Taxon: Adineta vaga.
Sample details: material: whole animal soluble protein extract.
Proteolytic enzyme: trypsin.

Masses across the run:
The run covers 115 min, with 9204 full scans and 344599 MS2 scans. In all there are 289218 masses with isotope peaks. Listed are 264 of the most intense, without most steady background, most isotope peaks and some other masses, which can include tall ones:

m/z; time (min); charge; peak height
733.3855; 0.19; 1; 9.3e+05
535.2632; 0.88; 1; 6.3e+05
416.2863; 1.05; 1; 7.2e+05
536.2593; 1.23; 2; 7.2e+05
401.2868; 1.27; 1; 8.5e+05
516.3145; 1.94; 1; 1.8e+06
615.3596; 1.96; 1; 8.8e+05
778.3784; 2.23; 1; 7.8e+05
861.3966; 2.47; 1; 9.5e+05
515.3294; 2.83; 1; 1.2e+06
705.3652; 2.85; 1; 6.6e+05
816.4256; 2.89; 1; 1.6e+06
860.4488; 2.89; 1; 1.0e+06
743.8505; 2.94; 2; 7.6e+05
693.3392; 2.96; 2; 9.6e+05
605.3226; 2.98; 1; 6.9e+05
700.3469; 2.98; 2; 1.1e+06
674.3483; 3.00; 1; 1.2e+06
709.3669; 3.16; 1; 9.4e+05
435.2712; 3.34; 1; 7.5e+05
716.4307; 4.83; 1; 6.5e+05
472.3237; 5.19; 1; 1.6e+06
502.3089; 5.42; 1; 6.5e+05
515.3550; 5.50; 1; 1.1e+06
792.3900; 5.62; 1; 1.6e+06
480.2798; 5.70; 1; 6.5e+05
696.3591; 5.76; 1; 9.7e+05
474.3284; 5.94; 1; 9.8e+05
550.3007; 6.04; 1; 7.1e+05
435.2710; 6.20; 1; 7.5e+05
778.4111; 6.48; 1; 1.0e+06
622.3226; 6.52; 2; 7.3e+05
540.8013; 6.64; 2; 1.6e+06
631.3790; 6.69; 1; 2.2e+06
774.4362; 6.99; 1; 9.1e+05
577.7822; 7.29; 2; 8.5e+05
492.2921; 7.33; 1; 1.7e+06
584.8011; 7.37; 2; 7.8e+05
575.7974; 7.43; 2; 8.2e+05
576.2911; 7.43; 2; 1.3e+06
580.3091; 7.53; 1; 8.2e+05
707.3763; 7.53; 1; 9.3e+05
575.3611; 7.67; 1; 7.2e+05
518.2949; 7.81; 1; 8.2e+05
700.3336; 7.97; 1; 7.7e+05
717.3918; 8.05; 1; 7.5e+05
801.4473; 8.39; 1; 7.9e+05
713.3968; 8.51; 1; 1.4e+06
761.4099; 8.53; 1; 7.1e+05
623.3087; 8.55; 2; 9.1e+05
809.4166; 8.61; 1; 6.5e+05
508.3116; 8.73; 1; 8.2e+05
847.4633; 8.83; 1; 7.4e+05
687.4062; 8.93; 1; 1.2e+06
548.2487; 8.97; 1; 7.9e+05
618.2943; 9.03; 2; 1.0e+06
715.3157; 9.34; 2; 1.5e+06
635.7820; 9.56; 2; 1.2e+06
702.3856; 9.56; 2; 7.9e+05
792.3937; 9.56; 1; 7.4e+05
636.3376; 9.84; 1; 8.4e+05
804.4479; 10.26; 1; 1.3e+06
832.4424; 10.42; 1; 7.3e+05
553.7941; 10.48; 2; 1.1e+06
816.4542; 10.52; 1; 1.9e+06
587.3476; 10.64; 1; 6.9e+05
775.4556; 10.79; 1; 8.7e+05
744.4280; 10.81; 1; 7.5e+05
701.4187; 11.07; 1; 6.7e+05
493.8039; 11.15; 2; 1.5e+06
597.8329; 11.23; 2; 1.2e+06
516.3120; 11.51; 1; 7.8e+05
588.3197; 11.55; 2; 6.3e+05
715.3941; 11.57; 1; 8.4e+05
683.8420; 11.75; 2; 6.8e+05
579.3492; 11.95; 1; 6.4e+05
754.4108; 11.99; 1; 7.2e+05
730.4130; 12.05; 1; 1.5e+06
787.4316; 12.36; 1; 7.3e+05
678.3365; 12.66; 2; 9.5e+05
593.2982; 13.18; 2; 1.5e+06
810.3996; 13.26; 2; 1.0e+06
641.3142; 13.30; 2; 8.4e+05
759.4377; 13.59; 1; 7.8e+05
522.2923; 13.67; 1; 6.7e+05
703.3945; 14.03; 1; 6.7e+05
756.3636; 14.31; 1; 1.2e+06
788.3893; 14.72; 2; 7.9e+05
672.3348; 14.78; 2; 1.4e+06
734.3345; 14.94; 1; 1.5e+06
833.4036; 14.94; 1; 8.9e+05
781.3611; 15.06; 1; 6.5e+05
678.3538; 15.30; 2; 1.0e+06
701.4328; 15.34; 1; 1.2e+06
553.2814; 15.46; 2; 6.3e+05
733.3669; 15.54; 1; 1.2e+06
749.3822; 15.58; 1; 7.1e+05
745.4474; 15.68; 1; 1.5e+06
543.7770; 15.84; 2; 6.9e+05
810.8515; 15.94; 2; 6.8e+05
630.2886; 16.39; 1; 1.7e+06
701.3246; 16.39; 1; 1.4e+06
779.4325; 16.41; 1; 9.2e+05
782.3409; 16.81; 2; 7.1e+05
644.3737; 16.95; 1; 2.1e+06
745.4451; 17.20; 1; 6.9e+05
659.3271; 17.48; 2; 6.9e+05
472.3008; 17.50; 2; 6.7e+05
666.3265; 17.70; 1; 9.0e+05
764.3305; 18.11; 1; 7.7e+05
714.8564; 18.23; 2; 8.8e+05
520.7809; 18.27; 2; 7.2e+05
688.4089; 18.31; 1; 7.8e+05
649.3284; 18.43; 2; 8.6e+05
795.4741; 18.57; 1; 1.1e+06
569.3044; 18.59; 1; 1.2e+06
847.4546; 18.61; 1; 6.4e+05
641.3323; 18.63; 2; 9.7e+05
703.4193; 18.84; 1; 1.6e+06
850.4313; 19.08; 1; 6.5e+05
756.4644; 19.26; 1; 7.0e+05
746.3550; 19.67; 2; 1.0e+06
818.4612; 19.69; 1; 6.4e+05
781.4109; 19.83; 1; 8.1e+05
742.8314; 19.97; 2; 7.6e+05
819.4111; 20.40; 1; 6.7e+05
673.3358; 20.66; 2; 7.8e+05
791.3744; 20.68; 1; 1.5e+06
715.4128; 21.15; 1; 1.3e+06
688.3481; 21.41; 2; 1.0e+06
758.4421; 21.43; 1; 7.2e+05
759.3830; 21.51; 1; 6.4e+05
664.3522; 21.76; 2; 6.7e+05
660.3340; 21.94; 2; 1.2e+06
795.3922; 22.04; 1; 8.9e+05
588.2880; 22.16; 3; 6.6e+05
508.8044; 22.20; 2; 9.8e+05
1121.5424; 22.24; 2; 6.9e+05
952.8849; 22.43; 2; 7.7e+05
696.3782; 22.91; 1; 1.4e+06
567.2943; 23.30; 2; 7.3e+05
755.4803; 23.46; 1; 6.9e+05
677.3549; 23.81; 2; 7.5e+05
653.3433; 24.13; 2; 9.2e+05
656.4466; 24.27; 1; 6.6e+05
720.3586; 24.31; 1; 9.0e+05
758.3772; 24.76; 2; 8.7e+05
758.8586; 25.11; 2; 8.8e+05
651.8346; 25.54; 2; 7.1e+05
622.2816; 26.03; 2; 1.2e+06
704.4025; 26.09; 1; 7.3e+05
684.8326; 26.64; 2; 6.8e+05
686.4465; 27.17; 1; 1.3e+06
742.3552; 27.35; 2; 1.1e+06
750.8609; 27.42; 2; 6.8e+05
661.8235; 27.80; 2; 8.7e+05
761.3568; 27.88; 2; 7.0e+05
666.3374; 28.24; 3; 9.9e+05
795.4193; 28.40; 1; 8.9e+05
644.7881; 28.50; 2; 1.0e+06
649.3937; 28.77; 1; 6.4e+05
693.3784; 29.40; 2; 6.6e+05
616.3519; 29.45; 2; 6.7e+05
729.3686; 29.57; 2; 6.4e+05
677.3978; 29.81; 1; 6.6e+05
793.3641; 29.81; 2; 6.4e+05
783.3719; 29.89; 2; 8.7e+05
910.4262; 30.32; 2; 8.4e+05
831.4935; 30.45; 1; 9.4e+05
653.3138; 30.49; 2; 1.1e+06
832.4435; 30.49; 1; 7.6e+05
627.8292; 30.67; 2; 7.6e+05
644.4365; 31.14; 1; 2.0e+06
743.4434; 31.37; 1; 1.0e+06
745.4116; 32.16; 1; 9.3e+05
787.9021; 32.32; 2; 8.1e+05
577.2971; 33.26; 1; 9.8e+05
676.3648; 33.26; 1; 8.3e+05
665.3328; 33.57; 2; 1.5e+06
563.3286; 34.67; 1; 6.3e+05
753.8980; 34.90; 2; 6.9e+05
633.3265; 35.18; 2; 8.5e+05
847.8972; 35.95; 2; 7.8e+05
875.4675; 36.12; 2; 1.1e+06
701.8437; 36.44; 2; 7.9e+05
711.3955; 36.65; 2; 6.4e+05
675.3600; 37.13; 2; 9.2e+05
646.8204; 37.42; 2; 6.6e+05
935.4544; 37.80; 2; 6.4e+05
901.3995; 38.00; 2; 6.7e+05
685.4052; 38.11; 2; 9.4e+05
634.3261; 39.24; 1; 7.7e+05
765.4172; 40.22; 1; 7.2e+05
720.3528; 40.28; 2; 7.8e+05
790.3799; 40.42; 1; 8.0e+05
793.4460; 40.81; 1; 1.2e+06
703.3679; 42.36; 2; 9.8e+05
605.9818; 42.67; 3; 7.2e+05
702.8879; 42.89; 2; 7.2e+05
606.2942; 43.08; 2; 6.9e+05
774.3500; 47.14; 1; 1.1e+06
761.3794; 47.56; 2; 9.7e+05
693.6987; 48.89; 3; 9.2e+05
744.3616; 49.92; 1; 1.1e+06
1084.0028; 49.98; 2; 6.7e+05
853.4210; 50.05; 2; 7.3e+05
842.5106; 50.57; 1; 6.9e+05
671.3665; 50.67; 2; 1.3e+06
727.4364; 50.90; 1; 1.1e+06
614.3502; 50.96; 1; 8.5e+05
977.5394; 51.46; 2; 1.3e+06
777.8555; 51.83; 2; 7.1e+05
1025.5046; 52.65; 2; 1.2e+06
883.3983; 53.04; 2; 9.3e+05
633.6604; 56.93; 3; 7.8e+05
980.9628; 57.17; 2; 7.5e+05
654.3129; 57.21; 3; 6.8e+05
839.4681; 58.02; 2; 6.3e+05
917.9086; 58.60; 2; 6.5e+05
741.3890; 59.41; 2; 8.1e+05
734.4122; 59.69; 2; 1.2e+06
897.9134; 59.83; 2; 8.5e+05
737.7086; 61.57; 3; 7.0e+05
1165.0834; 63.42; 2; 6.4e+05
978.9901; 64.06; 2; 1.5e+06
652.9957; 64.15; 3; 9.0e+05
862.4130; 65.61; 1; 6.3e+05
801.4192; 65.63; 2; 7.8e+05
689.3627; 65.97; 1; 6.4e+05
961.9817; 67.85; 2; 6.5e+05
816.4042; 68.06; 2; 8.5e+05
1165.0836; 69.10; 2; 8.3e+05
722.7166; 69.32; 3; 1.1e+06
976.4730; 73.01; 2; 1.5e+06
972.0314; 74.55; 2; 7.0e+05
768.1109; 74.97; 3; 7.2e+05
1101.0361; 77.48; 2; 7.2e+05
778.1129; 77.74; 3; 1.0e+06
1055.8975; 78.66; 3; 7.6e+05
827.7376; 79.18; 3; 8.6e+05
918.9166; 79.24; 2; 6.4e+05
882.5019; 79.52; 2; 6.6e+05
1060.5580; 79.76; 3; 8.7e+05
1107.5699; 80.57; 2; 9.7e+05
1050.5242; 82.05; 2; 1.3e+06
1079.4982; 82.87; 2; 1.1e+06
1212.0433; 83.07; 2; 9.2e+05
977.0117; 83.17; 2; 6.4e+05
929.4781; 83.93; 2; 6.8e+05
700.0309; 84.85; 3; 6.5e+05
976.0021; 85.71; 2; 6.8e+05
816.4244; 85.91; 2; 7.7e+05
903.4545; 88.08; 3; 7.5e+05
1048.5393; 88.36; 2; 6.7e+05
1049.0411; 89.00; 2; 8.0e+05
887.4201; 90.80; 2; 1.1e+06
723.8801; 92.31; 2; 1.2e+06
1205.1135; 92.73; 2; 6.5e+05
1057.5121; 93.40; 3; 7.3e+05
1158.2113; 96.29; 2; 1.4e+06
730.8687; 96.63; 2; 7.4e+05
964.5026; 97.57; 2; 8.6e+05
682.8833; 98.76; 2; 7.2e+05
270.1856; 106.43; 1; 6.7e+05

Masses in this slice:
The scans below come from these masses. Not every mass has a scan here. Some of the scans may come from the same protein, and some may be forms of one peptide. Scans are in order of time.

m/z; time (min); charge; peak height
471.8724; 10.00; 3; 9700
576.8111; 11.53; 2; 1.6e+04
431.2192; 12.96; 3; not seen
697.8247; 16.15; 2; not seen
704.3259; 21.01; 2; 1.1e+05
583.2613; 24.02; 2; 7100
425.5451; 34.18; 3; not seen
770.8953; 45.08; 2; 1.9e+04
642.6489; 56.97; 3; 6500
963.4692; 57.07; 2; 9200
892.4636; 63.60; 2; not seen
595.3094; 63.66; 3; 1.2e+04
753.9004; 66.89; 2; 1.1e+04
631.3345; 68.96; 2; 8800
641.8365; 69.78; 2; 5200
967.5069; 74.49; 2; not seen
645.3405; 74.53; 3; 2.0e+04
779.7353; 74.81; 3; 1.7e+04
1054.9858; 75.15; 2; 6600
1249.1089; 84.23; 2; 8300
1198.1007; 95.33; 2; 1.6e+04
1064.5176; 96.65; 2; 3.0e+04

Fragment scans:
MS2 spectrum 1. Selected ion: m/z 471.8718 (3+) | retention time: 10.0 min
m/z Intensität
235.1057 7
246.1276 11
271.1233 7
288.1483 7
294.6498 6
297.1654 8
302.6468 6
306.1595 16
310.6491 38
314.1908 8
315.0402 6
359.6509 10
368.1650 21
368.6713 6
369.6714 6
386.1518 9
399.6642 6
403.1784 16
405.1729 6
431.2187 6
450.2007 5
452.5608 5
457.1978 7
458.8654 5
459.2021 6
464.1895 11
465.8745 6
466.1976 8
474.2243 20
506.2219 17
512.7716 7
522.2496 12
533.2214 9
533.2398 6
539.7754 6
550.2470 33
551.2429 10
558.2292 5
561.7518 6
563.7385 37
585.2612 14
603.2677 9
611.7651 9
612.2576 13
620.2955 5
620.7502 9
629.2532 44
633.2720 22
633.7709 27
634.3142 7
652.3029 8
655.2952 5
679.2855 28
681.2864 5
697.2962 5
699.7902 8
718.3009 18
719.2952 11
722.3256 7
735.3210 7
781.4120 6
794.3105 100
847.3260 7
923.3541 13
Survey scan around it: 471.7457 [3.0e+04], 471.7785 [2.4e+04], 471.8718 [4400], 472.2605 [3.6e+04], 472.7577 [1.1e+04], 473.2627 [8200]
Peptide candidates:
1. MRDFEDEC[+57.0215]RR (prob. 99%)
Interpreted peaks:
mz,ion
794.3105,b(6)
310.6491,y(4)(2+)
563.7385,y(8)(2+)
550.2470,b(4)
679.2855,b(5)
633.7709,y(9)-NH3(2+) 13C
633.2720,y(9)-NH3(2+)
368.1650,y(5)(2+)
474.2243,y(3)-NH3
718.3009,y(5)-NH3
506.2219,y(7)(2+)
403.1784,b(3)
923.3541,b(7)
522.2496,a(4)
246.1276,y(3)(2+)
359.6509,y(5)-NH3(2+)
603.2677,y(4)-NH3
386.1518,b(3)-NH3
533.2214,b(4)-NH3
314.1908,y(2)-NH3
466.1976,parent-NH3(3+)
288.1483,b(2)
735.3210,y(5)
847.3260,y(6)-NH3
271.1233,b(2)-NH3
465.8745,parent-H2O(3+)
620.2955,y(4)

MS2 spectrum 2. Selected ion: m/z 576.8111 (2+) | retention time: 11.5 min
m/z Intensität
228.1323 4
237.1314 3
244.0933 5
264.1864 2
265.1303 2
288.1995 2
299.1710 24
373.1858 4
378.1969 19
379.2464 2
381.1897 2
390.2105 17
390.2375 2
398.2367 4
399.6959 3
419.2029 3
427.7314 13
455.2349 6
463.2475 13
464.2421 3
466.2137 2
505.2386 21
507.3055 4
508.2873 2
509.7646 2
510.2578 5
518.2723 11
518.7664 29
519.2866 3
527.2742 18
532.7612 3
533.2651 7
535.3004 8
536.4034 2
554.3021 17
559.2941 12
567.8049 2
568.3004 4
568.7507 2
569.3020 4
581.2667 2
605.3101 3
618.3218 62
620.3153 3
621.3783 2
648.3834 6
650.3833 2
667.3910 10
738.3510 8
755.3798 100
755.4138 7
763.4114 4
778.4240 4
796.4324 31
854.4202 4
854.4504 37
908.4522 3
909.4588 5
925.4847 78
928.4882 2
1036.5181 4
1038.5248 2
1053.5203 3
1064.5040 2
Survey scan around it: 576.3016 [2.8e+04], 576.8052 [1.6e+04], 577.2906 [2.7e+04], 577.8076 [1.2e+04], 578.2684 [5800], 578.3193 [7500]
Peptide candidates:
1. VQAVHIDNTR (prob. 99%)
Interpreted peaks:
mz,ion
755.3798,y(6)
925.4847,y(8)
618.3218,y(5)
854.4504,y(7)
518.7664,y(9)-NH3(2+)
299.1710,b(3)
505.2386,y(4)
378.1969,y(6)(2+)
527.2742,y(9)(2+)
390.2105,y(3)
427.7314,y(7)(2+)
463.2475,y(8)(2+)
518.2723,b(5)-NH3
738.3510,y(6)-NH3
535.3004,b(5)
648.3834,b(6)
228.1323,b(2)
373.1858,y(3)-NH3
763.4114,b(7)
398.2367,b(4)
568.3004,parent-NH3(2+)
1036.5181,y(9)-NH3
507.3055,a(5)
908.4522,y(8)-NH3
567.8049,parent-H2O(2+)

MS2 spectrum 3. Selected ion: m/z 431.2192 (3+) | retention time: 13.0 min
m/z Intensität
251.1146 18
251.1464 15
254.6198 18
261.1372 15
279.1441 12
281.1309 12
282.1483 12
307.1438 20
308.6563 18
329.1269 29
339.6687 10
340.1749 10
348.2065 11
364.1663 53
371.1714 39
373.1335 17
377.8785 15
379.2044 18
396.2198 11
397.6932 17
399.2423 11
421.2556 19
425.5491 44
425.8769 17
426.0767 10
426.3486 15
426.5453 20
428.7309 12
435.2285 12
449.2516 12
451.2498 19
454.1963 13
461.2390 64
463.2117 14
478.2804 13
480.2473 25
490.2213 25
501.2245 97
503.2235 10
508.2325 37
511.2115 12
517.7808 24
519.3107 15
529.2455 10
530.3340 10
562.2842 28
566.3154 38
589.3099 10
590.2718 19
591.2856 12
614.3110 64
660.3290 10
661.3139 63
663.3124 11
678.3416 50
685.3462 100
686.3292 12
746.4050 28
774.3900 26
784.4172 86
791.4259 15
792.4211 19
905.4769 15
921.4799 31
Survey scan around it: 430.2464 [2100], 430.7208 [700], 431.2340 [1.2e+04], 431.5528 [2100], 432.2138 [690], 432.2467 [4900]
Peptide candidates:
1. C[+57.0215]PIHVALHGC[+57.0215]K (prob. 99%)
Interpreted peaks:
mz,ion
685.3462,y(6)
501.2245,y(4)
784.4172,y(7)
461.2390,y(8)(2+)
614.3110,y(5)
364.1663,y(3)
678.3416,b(6)
425.5491,parent-NH3(3+)
371.1714,b(3)
566.3154,y(10)(2+)
508.2325,b(4)
921.4799,y(8)
490.2213,b(4)-H2O
517.7808,y(9)(2+)
307.1438,y(2)
421.2556,IHVA internal
251.1146,y(4)(2+)
254.6198,b(4)(2+)
791.4259,b(7)
396.2198,b(7)(2+)
348.2065,PIH internal
339.6687,b(6)(2+)
660.3290,b(6)-H2O

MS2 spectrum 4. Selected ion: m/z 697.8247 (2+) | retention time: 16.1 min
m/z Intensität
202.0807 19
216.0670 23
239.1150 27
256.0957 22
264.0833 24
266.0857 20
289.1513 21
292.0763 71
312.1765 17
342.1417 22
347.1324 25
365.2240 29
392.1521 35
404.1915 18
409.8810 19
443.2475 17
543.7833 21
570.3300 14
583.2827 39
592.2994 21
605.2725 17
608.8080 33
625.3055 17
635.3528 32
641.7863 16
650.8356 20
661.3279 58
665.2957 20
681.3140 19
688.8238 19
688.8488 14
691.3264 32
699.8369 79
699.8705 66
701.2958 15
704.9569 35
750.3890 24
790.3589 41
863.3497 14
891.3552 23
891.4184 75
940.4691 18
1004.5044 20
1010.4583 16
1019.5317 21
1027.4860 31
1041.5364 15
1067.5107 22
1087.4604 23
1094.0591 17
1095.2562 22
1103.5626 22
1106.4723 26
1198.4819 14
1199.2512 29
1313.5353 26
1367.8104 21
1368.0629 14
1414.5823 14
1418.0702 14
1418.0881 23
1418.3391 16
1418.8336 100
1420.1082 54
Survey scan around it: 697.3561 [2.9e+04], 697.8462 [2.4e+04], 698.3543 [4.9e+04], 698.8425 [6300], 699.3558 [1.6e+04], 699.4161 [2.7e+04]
Peptide candidates:
1. C[+57.0215]MVLTEEKDNR (prob. 99%)
Interpreted peaks:
mz,ion
891.4184,y(7)
292.0763,b(2)
661.3279,y(5)
790.3589,y(6)
608.8080,y(10)-H2O(2+)
1106.4723,b(9)
264.0833,a(2)
1103.5626,y(9)
543.7833,y(9)-NH3(2+)
1004.5044,y(8)
688.8238,parent-H2O(2+)
404.1915,y(3)
443.2475,VLTE internal
605.2725,b(5)
863.3497,b(7)

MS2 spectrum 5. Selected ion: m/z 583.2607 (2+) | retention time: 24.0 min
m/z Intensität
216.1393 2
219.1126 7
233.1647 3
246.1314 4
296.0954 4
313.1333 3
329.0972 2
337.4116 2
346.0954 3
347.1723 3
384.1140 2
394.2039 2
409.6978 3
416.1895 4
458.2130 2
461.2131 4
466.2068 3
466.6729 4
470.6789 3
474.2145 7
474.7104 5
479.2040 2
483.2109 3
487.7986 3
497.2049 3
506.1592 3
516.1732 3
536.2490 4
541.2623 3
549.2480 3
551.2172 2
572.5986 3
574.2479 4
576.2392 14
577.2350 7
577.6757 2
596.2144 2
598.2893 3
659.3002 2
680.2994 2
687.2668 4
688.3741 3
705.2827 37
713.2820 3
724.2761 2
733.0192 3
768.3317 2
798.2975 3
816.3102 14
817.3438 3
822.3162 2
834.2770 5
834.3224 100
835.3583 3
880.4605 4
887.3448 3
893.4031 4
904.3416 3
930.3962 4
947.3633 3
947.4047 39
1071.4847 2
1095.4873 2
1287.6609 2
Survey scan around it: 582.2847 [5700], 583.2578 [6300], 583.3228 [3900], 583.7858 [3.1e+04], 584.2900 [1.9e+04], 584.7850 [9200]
Peptide candidates:
1. AFIEEDNDGR (prob. 99%)
Interpreted peaks:
mz,ion
834.3224,y(7)
947.4047,y(8)
705.2827,y(6)
816.3102,y(7)-H2O
576.2392,y(5)
219.1126,b(2)
474.2145,y(8)(2+)
930.3962,y(8)-NH3
461.2131,y(4)
574.2479,parent-H2O(2+)
687.2668,y(6)-H2O
347.1723,y(3)

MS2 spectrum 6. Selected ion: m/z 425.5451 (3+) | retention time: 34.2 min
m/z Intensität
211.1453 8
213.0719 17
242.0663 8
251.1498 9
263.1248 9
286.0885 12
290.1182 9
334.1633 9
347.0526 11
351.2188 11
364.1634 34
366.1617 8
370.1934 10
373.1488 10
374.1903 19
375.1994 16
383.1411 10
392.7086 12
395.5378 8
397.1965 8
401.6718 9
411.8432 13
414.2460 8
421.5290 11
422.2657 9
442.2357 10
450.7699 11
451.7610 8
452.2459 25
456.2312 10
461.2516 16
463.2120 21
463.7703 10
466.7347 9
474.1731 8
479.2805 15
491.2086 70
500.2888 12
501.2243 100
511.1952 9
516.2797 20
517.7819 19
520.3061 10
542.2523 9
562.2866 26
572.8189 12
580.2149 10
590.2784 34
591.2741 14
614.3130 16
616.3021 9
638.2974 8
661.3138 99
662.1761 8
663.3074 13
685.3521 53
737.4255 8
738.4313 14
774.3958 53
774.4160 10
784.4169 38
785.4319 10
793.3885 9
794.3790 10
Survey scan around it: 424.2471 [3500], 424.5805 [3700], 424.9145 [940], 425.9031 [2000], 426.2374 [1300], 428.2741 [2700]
Compared with scan 3, this peptide measures about 17.02 Da lighter. Shared peaks include scan 3's y(3), y(4), y(5), y(6), y(7) and y(9)(2+). Shifted by that mass: scan 3's b(4) to 491.2086, b(6) to 661.3138, b(7) to 774.3958.
Peptide candidates:
1. C[+39.9949]PIHVALHGC[+57.0215]K (prob. 75%)
Interpreted peaks:
mz,ion
501.2243,y(4)
661.3138,b(6)
491.2086,b(4)
685.3521,y(6)
774.3958,b(7)
784.4169,y(7)
590.2784,b(5)
364.1634,y(3)
463.2120,a(4)
517.7819,y(9)(2+)
213.0719,a(2)
614.3130,y(5)
392.7086,y(7)(2+)
456.2312,b(8)(2+)
290.1182,y(2)-NH3
251.1498,IH internal
211.1453,PI internal

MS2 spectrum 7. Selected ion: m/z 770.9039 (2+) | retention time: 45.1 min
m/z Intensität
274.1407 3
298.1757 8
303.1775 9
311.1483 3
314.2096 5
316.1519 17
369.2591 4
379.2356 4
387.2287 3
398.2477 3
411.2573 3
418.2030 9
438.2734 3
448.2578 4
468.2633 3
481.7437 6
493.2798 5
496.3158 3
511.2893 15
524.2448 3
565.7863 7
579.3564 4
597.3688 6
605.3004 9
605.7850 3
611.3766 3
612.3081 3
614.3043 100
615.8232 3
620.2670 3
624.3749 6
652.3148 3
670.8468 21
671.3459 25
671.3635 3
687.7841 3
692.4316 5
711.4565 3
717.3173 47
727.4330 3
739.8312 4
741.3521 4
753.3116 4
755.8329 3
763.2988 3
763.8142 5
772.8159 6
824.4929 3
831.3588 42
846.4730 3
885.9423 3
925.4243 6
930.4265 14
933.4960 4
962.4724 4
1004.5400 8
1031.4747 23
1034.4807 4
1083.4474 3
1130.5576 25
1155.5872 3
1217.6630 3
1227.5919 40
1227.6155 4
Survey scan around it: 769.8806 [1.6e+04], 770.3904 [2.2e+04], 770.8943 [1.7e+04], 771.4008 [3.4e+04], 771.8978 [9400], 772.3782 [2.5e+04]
Peptide candidates:
1. TVIPVTVNPSDDQR (prob. 99%)
Interpreted peaks:
mz,ion
614.3043,y(11)(2+)
717.3173,y(6)
831.3588,y(7)
1227.5919,y(11)
1130.5576,y(10)
671.3459,y(12)(2+) 13C
1031.4747,y(9)
670.8468,y(12)(2+)
511.2893,PVTVN internal
930.4265,y(8)
303.1775,y(2)
418.2030,y(3)
605.3004,y(11)-H2O(2+)
298.1757,PVT internal
565.7863,y(10)(2+)
692.4316,b(7)-H2O
314.2096,b(3)
611.3766,b(6)
620.2670,y(5)
605.7850,y(11)-NH3(2+)
824.4929,b(8)
411.2573,b(4)

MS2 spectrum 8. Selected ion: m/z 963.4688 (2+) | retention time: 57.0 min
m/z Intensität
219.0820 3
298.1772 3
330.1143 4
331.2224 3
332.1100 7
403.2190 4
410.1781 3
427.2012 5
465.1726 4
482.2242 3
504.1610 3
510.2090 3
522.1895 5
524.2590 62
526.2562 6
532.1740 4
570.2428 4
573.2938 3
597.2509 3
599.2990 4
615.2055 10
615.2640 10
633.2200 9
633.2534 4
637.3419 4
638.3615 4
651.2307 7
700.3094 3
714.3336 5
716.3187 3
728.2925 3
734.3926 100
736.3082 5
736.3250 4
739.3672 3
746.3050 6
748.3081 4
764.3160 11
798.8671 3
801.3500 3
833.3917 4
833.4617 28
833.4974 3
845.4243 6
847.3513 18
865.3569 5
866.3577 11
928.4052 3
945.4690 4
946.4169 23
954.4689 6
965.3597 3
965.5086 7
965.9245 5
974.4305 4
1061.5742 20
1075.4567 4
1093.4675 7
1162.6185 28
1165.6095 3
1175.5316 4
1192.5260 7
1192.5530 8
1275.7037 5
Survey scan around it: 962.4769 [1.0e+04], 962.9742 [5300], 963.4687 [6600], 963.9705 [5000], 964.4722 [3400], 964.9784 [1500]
Peptide candidates:
1. MSEDSTLTVEVPIPHDR (prob. 99%)
Interpreted peaks:
mz,ion
734.3926,y(6)
524.2590,y(4)
1162.6185,y(10)
833.4617,y(7)
946.4169,b(9)-H2O
1061.5742,y(9)
847.3513,b(8)-H2O
764.3160,b(7)
633.2200,b(6)-H2O
1192.5530,b(11)
651.2307,b(6)
332.1100,SED internal
1093.4675,b(10)
845.4243,y(15)-H2O(2+)
954.4689,parent-H2O(2+)
746.3050,b(7)-H2O
1275.7037,y(11)
427.2012,y(3)
865.3569,b(8)
403.2190,STLT internal
637.3419,y(5)
1075.4567,b(10)-H2O
330.1143,b(3)-H2O
638.3615,y(11)(2+)
945.4690,y(8)-NH3
532.1740,b(5)-H2O
219.0820,b(2)
573.2938,y(10)-NH3(2+)
410.1781,y(3)-NH3

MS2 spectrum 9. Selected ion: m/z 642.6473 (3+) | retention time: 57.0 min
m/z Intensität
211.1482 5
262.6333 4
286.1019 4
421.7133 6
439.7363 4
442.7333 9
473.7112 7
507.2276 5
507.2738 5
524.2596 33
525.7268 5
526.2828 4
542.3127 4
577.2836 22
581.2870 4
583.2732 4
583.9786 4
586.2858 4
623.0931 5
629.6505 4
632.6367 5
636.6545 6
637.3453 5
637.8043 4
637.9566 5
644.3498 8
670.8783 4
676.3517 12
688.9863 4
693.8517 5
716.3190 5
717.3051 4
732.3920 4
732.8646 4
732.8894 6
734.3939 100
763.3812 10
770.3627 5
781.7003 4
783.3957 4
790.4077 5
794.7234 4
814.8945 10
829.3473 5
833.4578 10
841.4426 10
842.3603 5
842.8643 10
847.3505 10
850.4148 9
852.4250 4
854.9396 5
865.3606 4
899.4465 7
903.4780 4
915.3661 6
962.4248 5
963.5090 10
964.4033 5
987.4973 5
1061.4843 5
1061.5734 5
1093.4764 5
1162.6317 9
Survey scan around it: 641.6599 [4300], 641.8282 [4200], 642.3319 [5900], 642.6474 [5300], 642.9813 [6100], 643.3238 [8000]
The same neutral mass as scan 8, at another charge and at about the same time. Shared peaks include that scan's b(8), b(10), y(4), y(5), y(6), y(7), y(9) and y(10).
Peptide candidates:
1. MSEDSTLTVEVPIPHDR (prob. 90%)
Interpreted peaks:
mz,ion
734.3939,y(6)
524.2596,y(4)
833.4578,y(7)
847.3505,b(8)-H2O
1162.6317,y(10)
732.8894,y(13)(2+) 13C
636.6545,parent-H2O(3+)
637.3453,y(5)
1093.4764,b(10)
507.2276,y(4)-NH3
1061.5734,y(9)
865.3606,b(8)
732.3920,y(13)(2+)
262.6333,y(4)(2+)

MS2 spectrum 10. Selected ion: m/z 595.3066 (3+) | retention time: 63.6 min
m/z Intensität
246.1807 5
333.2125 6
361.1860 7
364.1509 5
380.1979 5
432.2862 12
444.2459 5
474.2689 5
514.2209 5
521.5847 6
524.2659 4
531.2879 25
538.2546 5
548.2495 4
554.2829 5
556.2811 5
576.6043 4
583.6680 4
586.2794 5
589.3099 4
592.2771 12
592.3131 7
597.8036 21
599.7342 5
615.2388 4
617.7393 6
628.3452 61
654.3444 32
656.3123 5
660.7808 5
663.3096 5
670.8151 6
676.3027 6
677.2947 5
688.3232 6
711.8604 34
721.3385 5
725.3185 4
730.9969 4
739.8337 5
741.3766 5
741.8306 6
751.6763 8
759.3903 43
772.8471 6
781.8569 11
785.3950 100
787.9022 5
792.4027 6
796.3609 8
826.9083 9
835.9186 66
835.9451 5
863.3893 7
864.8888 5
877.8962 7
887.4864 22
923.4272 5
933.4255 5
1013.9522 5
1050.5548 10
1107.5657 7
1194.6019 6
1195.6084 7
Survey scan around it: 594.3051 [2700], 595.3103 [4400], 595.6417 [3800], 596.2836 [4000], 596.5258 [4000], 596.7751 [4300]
Peptide candidates:
1. LTFDLSGYKPDDVSVK (prob. 99%)
Interpreted peaks:
mz,ion
785.3950,y(14)(2+)
835.9186,y(15)(2+)
759.3903,y(7)
711.8604,y(13)(2+)
654.3444,y(12)(2+)
887.4864,y(8)
597.8036,y(11)(2+)
432.2862,y(4)
1050.5548,y(9)
826.9083,y(15)-H2O(2+)
1195.6084,y(11) 13C
1107.5657,y(10)
1194.6019,y(11)
333.2125,y(3)
554.2829,y(10)(2+)
741.3766,y(7)-H2O
364.1509,TFD internal
246.1807,y(2)
444.2459,y(8)(2+)
380.1979,y(7)(2+)
589.3099,parent-H2O(3+)

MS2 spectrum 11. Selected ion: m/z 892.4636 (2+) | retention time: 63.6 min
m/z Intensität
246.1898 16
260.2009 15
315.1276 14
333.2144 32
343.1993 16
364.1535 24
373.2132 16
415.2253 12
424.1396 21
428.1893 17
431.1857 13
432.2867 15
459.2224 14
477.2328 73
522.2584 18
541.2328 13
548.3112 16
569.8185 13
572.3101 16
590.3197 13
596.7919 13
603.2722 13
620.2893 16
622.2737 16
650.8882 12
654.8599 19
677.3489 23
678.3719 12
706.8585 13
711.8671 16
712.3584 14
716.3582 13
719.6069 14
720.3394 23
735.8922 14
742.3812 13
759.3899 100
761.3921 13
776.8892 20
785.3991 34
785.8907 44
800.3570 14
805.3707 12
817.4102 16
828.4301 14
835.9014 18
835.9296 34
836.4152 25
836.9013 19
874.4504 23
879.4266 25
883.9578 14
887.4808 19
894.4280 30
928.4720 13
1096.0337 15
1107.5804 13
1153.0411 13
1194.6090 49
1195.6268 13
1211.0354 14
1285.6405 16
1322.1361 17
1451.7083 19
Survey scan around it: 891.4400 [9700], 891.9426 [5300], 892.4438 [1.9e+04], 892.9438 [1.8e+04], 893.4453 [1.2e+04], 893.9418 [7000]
Same neutral mass as scan 10, at another charge and at about the same time. The peaks in common include that scan's y(4), y(7), y(8), y(10), y(11), y(13)(2+), y(14)(2+) and y(15)(2+).
Peptide candidates:
1. LTFDLSGYKPDDVSVK (prob. 99%)
Interpreted peaks:
mz,ion
759.3899,y(7)
477.2328,b(4)
1194.6090,y(11)
785.3991,y(14)(2+)
835.9296,y(15)(2+)
333.2144,y(3)
879.4266,b(8)-H2O
364.1535,TFD internal
677.3489,b(6)
776.8892,y(14)-NH3(2+)
887.4808,y(8)
1451.7083,b(13)
711.8671,y(13)(2+)
572.3101,b(5)-H2O
432.2867,y(4)
459.2224,b(4)-H2O
883.9578,parent-NH3(2+)
590.3197,b(5)
1107.5804,y(10)
716.3582,b(7)-H2O

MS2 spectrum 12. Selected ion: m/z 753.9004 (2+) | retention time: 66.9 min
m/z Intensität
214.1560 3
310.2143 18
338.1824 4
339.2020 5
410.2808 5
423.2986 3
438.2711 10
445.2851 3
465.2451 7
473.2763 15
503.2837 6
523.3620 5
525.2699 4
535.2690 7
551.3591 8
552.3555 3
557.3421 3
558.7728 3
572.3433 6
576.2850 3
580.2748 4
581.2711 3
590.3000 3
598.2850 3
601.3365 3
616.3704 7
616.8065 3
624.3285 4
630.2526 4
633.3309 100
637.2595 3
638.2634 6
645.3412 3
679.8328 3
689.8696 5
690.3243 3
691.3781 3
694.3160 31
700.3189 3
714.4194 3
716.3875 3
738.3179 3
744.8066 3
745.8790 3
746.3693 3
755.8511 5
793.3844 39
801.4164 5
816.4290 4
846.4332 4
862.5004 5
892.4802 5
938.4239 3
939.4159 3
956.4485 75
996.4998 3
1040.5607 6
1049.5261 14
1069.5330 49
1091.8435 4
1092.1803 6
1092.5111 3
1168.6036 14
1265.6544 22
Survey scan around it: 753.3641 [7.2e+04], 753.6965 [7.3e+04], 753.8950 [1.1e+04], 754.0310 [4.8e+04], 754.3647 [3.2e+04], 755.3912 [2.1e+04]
Peptide candidates:
1. AGIPVIYVNDNFGK (prob. 99%)
Interpreted peaks:
mz,ion
633.3309,y(11)(2+)
956.4485,y(8)
1069.5330,y(9)
793.3844,y(7)
694.3160,y(6)
1265.6544,y(11)
310.2143,IPV internal
473.2763,PVIY internal
1168.6036,y(10)
438.2711,b(5)
551.3591,b(6)
465.2451,y(4)
535.2690,y(9)(2+)
572.3433,PVIYV internal
523.3620,a(6)
339.2020,b(4)
689.8696,y(12)(2+)
580.2748,y(5)
624.3285,y(11)-H2O(2+)
214.1560,a(3)
423.2986,IPVI internal
939.4159,y(8)-NH3
576.2850,y(10)-NH3(2+)
714.4194,b(7)

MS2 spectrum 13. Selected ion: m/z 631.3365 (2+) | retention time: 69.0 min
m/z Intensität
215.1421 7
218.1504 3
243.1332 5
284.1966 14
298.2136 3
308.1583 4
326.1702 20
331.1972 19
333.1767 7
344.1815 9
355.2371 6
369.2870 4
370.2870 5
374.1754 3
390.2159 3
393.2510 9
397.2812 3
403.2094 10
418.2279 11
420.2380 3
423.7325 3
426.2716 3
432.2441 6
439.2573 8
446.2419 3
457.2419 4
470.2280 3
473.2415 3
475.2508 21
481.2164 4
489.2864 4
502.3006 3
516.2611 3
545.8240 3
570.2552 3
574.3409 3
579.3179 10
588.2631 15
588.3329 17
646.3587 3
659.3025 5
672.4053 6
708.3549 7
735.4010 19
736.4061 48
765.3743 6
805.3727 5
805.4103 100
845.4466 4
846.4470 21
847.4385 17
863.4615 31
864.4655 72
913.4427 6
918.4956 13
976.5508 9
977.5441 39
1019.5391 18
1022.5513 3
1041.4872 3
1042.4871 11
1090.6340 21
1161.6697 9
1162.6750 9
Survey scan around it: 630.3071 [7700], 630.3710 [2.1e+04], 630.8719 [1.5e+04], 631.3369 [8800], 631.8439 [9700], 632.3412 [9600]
Peptide candidates:
1. ELTLPEFVDAK (prob. 98%)
Interpreted peaks:
mz,ion
805.4103,y(7)
326.1702,b(3)-H2O
1019.5391,y(9)
588.2631,PEFVD internal
918.4956,y(8)
579.3179,y(5)
403.2094,y(7)(2+)
344.1815,b(3)
439.2573,b(4)-H2O
708.3549,y(6)
215.1421,a(2)
333.1767,y(3)
432.2441,y(4)
659.3025,PEFVDA internal
243.1332,b(2)
218.1504,y(2)
473.2415,PEFV internal

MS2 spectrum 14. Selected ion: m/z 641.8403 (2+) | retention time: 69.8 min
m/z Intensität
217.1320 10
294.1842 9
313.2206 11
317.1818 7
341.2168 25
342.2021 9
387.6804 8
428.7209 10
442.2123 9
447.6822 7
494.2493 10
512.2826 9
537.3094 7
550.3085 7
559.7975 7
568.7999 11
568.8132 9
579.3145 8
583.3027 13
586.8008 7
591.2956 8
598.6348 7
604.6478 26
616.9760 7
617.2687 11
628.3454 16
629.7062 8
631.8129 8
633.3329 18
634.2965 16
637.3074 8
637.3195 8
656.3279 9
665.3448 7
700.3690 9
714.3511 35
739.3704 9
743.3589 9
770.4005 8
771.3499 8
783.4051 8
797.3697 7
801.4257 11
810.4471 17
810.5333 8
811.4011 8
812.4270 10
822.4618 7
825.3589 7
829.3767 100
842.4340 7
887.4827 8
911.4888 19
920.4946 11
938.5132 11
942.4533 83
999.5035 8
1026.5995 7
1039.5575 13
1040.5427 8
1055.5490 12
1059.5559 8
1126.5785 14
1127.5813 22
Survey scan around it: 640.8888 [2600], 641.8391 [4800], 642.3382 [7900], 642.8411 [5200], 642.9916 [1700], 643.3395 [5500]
Peptide candidates:
1. GVAIIDMTSFTK (prob. 99%)
Interpreted peaks:
mz,ion
829.3767,y(7)
942.4533,y(8)
714.3511,y(6)
341.2168,b(4)
633.3329,parent-NH3(2+)
1126.5785,y(10)
583.3027,y(5)
1055.5490,y(9)
313.2206,a(4)
801.4257,b(8)
700.3690,b(7)
342.2021,IID internal
783.4051,b(8)-H2O
Looks chimeric with: DPNGLHHPFVFEFELK, charge 3, m/z 642.66; its peaks: b(6) 634.2965, y(5) 665.3448, b(7) 771.3499, y(7) 911.4888

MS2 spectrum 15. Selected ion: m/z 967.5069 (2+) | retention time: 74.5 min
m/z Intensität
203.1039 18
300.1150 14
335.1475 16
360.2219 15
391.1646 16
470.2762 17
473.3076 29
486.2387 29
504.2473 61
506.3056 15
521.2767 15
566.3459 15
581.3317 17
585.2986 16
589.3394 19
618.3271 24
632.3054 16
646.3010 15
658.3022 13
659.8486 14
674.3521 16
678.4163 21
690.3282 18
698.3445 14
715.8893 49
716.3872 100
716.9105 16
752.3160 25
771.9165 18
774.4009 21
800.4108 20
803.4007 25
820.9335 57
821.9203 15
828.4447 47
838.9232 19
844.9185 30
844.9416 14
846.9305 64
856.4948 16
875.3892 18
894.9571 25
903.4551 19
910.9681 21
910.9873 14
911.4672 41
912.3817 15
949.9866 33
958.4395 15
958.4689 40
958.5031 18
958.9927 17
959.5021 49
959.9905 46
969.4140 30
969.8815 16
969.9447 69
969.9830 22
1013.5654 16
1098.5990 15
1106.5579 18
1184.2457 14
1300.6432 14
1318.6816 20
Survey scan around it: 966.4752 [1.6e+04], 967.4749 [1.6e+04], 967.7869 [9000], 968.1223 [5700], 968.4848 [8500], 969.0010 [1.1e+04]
Peptide candidates:
1. IQFDIGEFRPEELNVK (prob. 99%)
Interpreted peaks:
mz,ion
846.9305,y(14)(2+)
504.2473,b(4)
715.8893,y(12)(2+)
828.4447,y(7)
911.4672,y(15)(2+) 13C
844.9185,b(14)(2+)
486.2387,b(4)-H2O
473.3076,y(4)
803.4007,b(7)
910.9681,y(15)(2+)
1106.5579,b(9)
958.5031,parent-H2O(2+)
958.9927,parent-NH3(2+)
674.3521,b(6)
391.1646,QFD internal
360.2219,y(3)
1300.6432,y(11)-NH3

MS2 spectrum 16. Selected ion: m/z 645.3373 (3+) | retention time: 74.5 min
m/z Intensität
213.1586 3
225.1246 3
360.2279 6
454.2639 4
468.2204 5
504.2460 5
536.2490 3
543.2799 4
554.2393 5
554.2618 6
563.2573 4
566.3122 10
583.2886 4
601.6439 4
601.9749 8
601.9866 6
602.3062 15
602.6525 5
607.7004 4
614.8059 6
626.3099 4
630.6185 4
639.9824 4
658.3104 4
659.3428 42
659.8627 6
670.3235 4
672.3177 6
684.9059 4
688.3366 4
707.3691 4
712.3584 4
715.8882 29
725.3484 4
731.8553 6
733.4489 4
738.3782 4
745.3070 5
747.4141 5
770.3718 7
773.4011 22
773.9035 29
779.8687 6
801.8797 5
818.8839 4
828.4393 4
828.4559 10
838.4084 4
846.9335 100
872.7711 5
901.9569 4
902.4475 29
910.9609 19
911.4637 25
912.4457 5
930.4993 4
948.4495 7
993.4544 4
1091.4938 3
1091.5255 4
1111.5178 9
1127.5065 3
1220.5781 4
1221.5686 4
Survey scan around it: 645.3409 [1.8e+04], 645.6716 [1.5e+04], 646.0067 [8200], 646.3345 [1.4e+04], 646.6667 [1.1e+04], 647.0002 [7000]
The same neutral mass as scan 15, at another charge and at about the same time. Shared peaks include scan 15's b(4), y(3), y(7), y(12)(2+), y(14)(2+) and y(15)(2+).
Peptide candidates:
1. IQFDIGEFRPEELNVK (prob. 99%)
Interpreted peaks:
mz,ion
846.9335,y(14)(2+)
659.3428,y(11)(2+)
902.4475,y(15)-NH3(2+)
773.9035,y(13)(2+) 13C
715.8882,y(12)(2+)
911.4637,y(15)(2+) 13C
773.4011,y(13)(2+)
910.9609,y(15)(2+)
602.3062,b(10)(2+)
566.3122,y(9)(2+)
360.2279,y(3)
504.2460,b(4)
838.4084,y(14)-NH3(2+)
707.3691,y(12)-NH3(2+)
901.9569,y(15)-H2O(2+)
658.3104,b(11)-NH3(2+)
828.4393,y(7)
225.1246,b(2)-NH3

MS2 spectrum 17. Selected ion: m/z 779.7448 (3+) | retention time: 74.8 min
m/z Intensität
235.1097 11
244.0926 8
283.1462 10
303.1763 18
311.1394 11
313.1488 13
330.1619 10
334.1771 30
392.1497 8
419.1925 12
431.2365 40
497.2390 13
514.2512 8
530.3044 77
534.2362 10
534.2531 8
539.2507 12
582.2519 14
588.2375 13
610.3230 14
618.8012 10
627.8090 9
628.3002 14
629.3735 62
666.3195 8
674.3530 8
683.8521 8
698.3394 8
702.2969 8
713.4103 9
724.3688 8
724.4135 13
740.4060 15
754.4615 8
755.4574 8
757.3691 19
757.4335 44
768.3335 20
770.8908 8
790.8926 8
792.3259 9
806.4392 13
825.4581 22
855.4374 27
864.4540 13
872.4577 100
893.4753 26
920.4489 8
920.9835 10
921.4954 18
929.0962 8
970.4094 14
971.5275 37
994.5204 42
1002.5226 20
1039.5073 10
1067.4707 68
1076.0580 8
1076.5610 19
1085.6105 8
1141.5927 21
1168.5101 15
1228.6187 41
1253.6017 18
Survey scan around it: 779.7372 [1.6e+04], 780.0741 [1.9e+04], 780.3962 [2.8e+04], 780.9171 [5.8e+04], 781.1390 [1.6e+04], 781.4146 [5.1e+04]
Peptide candidates: unassigned
Part of the spectrum fits: DFETPMAWYEDR, charge 2, m/z 780.33; its peaks: y(4) 582.2519, y(5) 768.3335, b(7) 792.3259, y(7) 970.4094, y(9) 1168.5101

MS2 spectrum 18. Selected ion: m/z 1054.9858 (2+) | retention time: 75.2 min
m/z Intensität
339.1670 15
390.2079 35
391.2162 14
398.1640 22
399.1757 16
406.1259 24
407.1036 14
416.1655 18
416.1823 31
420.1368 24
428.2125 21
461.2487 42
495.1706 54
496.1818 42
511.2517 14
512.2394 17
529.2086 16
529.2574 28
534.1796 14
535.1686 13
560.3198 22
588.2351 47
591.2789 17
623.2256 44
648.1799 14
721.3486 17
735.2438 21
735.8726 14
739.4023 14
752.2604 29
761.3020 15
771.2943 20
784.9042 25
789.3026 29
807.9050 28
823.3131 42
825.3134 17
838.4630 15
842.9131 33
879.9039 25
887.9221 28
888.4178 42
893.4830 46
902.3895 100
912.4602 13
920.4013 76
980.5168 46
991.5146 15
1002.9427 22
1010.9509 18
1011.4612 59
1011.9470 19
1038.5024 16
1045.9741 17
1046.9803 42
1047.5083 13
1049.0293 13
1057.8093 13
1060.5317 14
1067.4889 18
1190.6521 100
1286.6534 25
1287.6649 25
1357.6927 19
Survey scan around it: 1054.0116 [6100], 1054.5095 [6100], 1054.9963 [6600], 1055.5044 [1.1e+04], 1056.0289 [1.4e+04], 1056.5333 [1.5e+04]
Peptide candidates: unidentified

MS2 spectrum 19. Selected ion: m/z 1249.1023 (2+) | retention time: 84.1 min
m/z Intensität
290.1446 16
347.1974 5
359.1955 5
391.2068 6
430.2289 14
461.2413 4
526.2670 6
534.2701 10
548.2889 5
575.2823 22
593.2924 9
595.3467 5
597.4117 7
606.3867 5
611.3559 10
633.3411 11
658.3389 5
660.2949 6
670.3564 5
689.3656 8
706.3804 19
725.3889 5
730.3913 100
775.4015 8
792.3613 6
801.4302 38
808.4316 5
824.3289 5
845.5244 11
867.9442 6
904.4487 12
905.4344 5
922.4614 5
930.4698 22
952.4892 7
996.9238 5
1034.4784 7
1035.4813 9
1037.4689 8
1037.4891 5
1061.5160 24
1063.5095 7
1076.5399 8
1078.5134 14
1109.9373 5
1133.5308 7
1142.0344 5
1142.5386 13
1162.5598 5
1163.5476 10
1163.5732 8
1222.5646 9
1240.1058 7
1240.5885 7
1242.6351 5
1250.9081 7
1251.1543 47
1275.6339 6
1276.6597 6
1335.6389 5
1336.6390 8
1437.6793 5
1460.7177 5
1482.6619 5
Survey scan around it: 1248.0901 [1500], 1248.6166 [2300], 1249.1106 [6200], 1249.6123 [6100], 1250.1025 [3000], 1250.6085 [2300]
Peptide candidates:
1. TLQSYLAEDGQLTM[+15.9949]EAPVLMDR (prob. 99%)
Interpreted peaks:
mz,ion
730.3913,y(6)
801.4302,y(7)
930.4698,y(8)
575.2823,b(5)-H2O
706.3804,b(6)
290.1446,y(2)
1078.5134,b(10)
430.2289,b(4)
1142.5386,y(20)(2+) 13C
633.3411,y(5)
534.2701,y(4)
593.2924,b(5)
1133.5308,y(20)-NH3(2+)
1240.1058,parent-H2O(2+)
1034.4784,y(18)(2+)
1240.5885,parent-NH3(2+)
1142.0344,y(20)(2+)

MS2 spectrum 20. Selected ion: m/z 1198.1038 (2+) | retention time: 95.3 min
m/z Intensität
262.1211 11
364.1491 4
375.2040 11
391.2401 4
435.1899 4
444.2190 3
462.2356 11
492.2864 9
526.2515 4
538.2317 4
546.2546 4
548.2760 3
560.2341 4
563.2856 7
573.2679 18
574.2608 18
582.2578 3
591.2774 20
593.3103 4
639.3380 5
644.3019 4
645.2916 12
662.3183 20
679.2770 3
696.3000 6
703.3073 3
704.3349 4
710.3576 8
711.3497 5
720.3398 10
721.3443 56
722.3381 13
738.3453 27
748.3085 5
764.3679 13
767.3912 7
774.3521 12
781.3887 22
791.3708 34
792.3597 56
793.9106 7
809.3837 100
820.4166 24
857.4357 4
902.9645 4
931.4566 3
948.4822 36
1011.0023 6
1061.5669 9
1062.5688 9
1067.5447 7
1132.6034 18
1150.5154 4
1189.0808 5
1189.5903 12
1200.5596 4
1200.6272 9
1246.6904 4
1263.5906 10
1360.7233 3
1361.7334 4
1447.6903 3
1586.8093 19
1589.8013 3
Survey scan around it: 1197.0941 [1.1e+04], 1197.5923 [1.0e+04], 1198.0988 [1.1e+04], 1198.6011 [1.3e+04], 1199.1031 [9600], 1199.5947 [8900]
Peptide candidates:
1. FNLSEFAPEDIAIQVNDTMLK (prob. 99%)
Interpreted peaks:
mz,ion
809.3837,b(7)
792.3597,b(7)-NH3
948.4822,y(8)
791.3708,b(7)-H2O
738.3453,b(6)
820.4166,y(7)
781.3887,a(7)
591.2774,b(5)
1586.8093,y(14)
573.2679,b(5)-H2O
1132.6034,y(10)
1189.5903,parent-NH3(2+)
462.2356,b(4)
262.1211,b(2)
375.2040,b(3)
1263.5906,b(11)
720.3398,b(6)-H2O
1062.5688,y(9) 13C
1061.5669,y(9)
492.2864,y(4)
563.2856,a(5)
793.9106,y(14)(2+)
1067.5447,y(19)(2+)
1011.0023,y(18)(2+)
639.3380,PEDIAI internal
1189.0808,parent-H2O(2+)
364.1491,SEF internal
704.3349,y(6)-NH3
435.1899,SEFA internal
391.2401,y(3)
1150.5154,b(10)
526.2515,PEDIA internal
1361.7334,y(12) 13C
902.9645,y(16)(2+)
444.2190,b(4)-H2O
1360.7233,y(12)
931.4566,y(8)-NH3

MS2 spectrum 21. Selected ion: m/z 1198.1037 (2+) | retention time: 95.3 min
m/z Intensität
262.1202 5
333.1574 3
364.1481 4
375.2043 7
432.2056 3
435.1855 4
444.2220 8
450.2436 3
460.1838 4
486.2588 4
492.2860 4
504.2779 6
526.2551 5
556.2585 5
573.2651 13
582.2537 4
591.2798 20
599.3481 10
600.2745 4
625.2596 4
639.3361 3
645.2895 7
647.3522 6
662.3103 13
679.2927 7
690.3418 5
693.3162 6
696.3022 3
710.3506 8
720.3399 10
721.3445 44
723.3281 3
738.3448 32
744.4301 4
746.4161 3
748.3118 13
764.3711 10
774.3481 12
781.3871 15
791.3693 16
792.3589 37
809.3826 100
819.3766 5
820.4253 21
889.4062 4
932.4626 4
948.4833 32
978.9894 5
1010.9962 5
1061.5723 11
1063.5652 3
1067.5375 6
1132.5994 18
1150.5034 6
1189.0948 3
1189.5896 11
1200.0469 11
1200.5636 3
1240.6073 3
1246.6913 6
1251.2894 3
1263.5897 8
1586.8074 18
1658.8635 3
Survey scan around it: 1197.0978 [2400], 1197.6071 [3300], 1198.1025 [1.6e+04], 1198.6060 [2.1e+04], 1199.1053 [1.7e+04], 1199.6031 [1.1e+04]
Same precursor as scan 20 and at about the same time. Shared peaks include scan 20's y(4), y(7), y(8), y(9), y(10), y(14), y(18)(2+) and y(19)(2+).
Peptide candidates:
1. FNLSEFAPEDIAIQVNDTMLK (prob. 99%)
Interpreted peaks:
mz,ion
809.3826,b(7)
721.3445,y(6)
792.3589,b(7)-NH3
738.3448,b(6)
948.4833,y(8)
820.4253,y(7)
591.2798,b(5)
1586.8074,y(14)
1132.5994,y(10)
791.3693,b(7)-H2O
781.3871,a(7)
573.2651,b(5)-H2O
1189.5896,parent-NH3(2+)
1061.5723,y(9)
720.3399,b(6)-H2O
444.2220,b(4)-H2O
710.3506,a(6)
1263.5897,b(11)
375.2043,b(3)
1067.5375,y(19)(2+)
1150.5034,b(10)
262.1202,b(2)
1010.9962,y(18)(2+)
889.4062,b(8)-NH3
492.2860,y(4)
435.1855,SEFA internal
364.1481,SEF internal
1189.0948,parent-H2O(2+)
639.3361,PEDIAI internal

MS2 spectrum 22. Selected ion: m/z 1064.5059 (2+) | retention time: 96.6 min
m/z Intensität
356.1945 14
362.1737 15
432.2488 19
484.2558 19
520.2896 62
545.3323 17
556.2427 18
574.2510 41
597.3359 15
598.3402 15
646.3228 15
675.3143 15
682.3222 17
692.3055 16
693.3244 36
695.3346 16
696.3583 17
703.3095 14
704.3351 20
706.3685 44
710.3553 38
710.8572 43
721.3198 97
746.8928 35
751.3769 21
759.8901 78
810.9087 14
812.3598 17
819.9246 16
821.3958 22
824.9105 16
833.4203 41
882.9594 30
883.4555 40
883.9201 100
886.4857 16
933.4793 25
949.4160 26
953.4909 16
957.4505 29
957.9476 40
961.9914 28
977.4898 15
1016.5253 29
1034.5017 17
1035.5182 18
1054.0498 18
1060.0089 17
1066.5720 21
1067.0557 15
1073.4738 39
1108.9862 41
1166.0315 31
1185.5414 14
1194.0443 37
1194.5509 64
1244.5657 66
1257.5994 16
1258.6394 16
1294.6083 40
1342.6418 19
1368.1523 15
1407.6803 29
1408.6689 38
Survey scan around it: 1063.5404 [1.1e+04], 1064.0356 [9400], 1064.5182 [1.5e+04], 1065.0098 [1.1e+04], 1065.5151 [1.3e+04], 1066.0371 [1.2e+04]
Peptide candidates:
1. VDFPDFPEFGGVDWPTFR (prob. 90%)
Interpreted peaks:
mz,ion
883.9201,y(15)(2+)
721.3198,b(6)
520.2896,y(4)
706.3685,y(5)
574.2510,b(5)
957.9476,y(16)(2+) 13C
693.3244,a(6)
1407.6803,y(12)
957.4505,y(16)(2+)
821.3958,y(6)
704.3351,y(12)(2+)
556.2427,b(5)-H2O
1034.5017,y(9)
695.3346,y(12)-H2O(2+)
362.1737,b(3)
977.4898,y(8)
703.3095,b(6)-H2O

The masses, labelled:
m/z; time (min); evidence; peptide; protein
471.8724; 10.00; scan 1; MRDFEDEC[+57.0215]RR; SHSP domain-containing protein (A0A813XGL0)
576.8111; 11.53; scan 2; VQAVHIDNTR; SHSP domain-containing protein (A0A813XGL0)
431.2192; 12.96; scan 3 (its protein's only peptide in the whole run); C[+57.0215]PIHVALHGC[+57.0215]K; Uncharacterized protein (A0A813WFF9) (rests on one peptide)
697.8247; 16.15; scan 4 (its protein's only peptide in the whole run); C[+57.0215]MVLTEEKDNR; Integrator complex subunit 12 (A0A815PVY2) (rests on one peptide)
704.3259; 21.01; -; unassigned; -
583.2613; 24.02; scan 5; AFIEEDNDGR; SHSP domain-containing protein (A0A813XGL0)
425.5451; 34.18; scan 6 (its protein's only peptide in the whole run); C[+39.9949]PIHVALHGC[+57.0215]K (uncertain); Uncharacterized protein (A0A813WFF9), if the peptide is right (rests on one peptide)
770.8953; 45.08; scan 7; TVIPVTVNPSDDQR; SHSP domain-containing protein (A0A813XGL0)
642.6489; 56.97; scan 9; MSEDSTLTVEVPIPHDR; SHSP domain-containing protein (A0A813XGL0)
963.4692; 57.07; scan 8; MSEDSTLTVEVPIPHDR; SHSP domain-containing protein (A0A813XGL0)
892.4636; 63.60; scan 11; LTFDLSGYKPDDVSVK; SHSP domain-containing protein (A0A813XGL0)
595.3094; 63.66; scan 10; LTFDLSGYKPDDVSVK; SHSP domain-containing protein (A0A813XGL0)
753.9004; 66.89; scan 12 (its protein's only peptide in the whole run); AGIPVIYVNDNFGK; Isochorismatase-like domain-containing protein (A0A814KH06) (rests on one peptide)
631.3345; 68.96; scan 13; ELTLPEFVDAK; SHSP domain-containing protein (A0A813XGL0)
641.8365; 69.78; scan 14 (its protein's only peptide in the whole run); GVAIIDMTSFTK; GCVT N-terminal domain-containing protein (A0A815JQF0) (rests on one peptide)
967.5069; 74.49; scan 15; IQFDIGEFRPEELNVK; SHSP domain-containing protein (A0A813XGL0)
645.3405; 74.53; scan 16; IQFDIGEFRPEELNVK; SHSP domain-containing protein (A0A813XGL0)
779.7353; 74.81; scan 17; unassigned; -
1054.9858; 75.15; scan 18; unassigned; -
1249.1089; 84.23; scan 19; TLQSYLAEDGQLTM[+15.9949]EAPVLMDR; SHSP domain-containing protein (A0A813XGL0)
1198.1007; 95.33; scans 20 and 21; FNLSEFAPEDIAIQVNDTMLK; SHSP domain-containing protein (A0A813XGL0)
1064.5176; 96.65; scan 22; VDFPDFPEFGGVDWPTFR; SHSP domain-containing protein (A0A813XGL0)

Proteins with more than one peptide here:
- Scans 1, 2, 5, 7, 8, 9, 10, 11, 13, 15, 16, 19, 20, 21 and 22: 11 peptides of SHSP domain-containing protein (EDS130_LOCUS17279, A0A813XGL0, Adineta ricciae). These scans cover residues 13-26, 48-57, 87-104, 121-130, 135-150, 178-210, 334-354, 440-455, 463-472 and 499-515 of its 527 residues.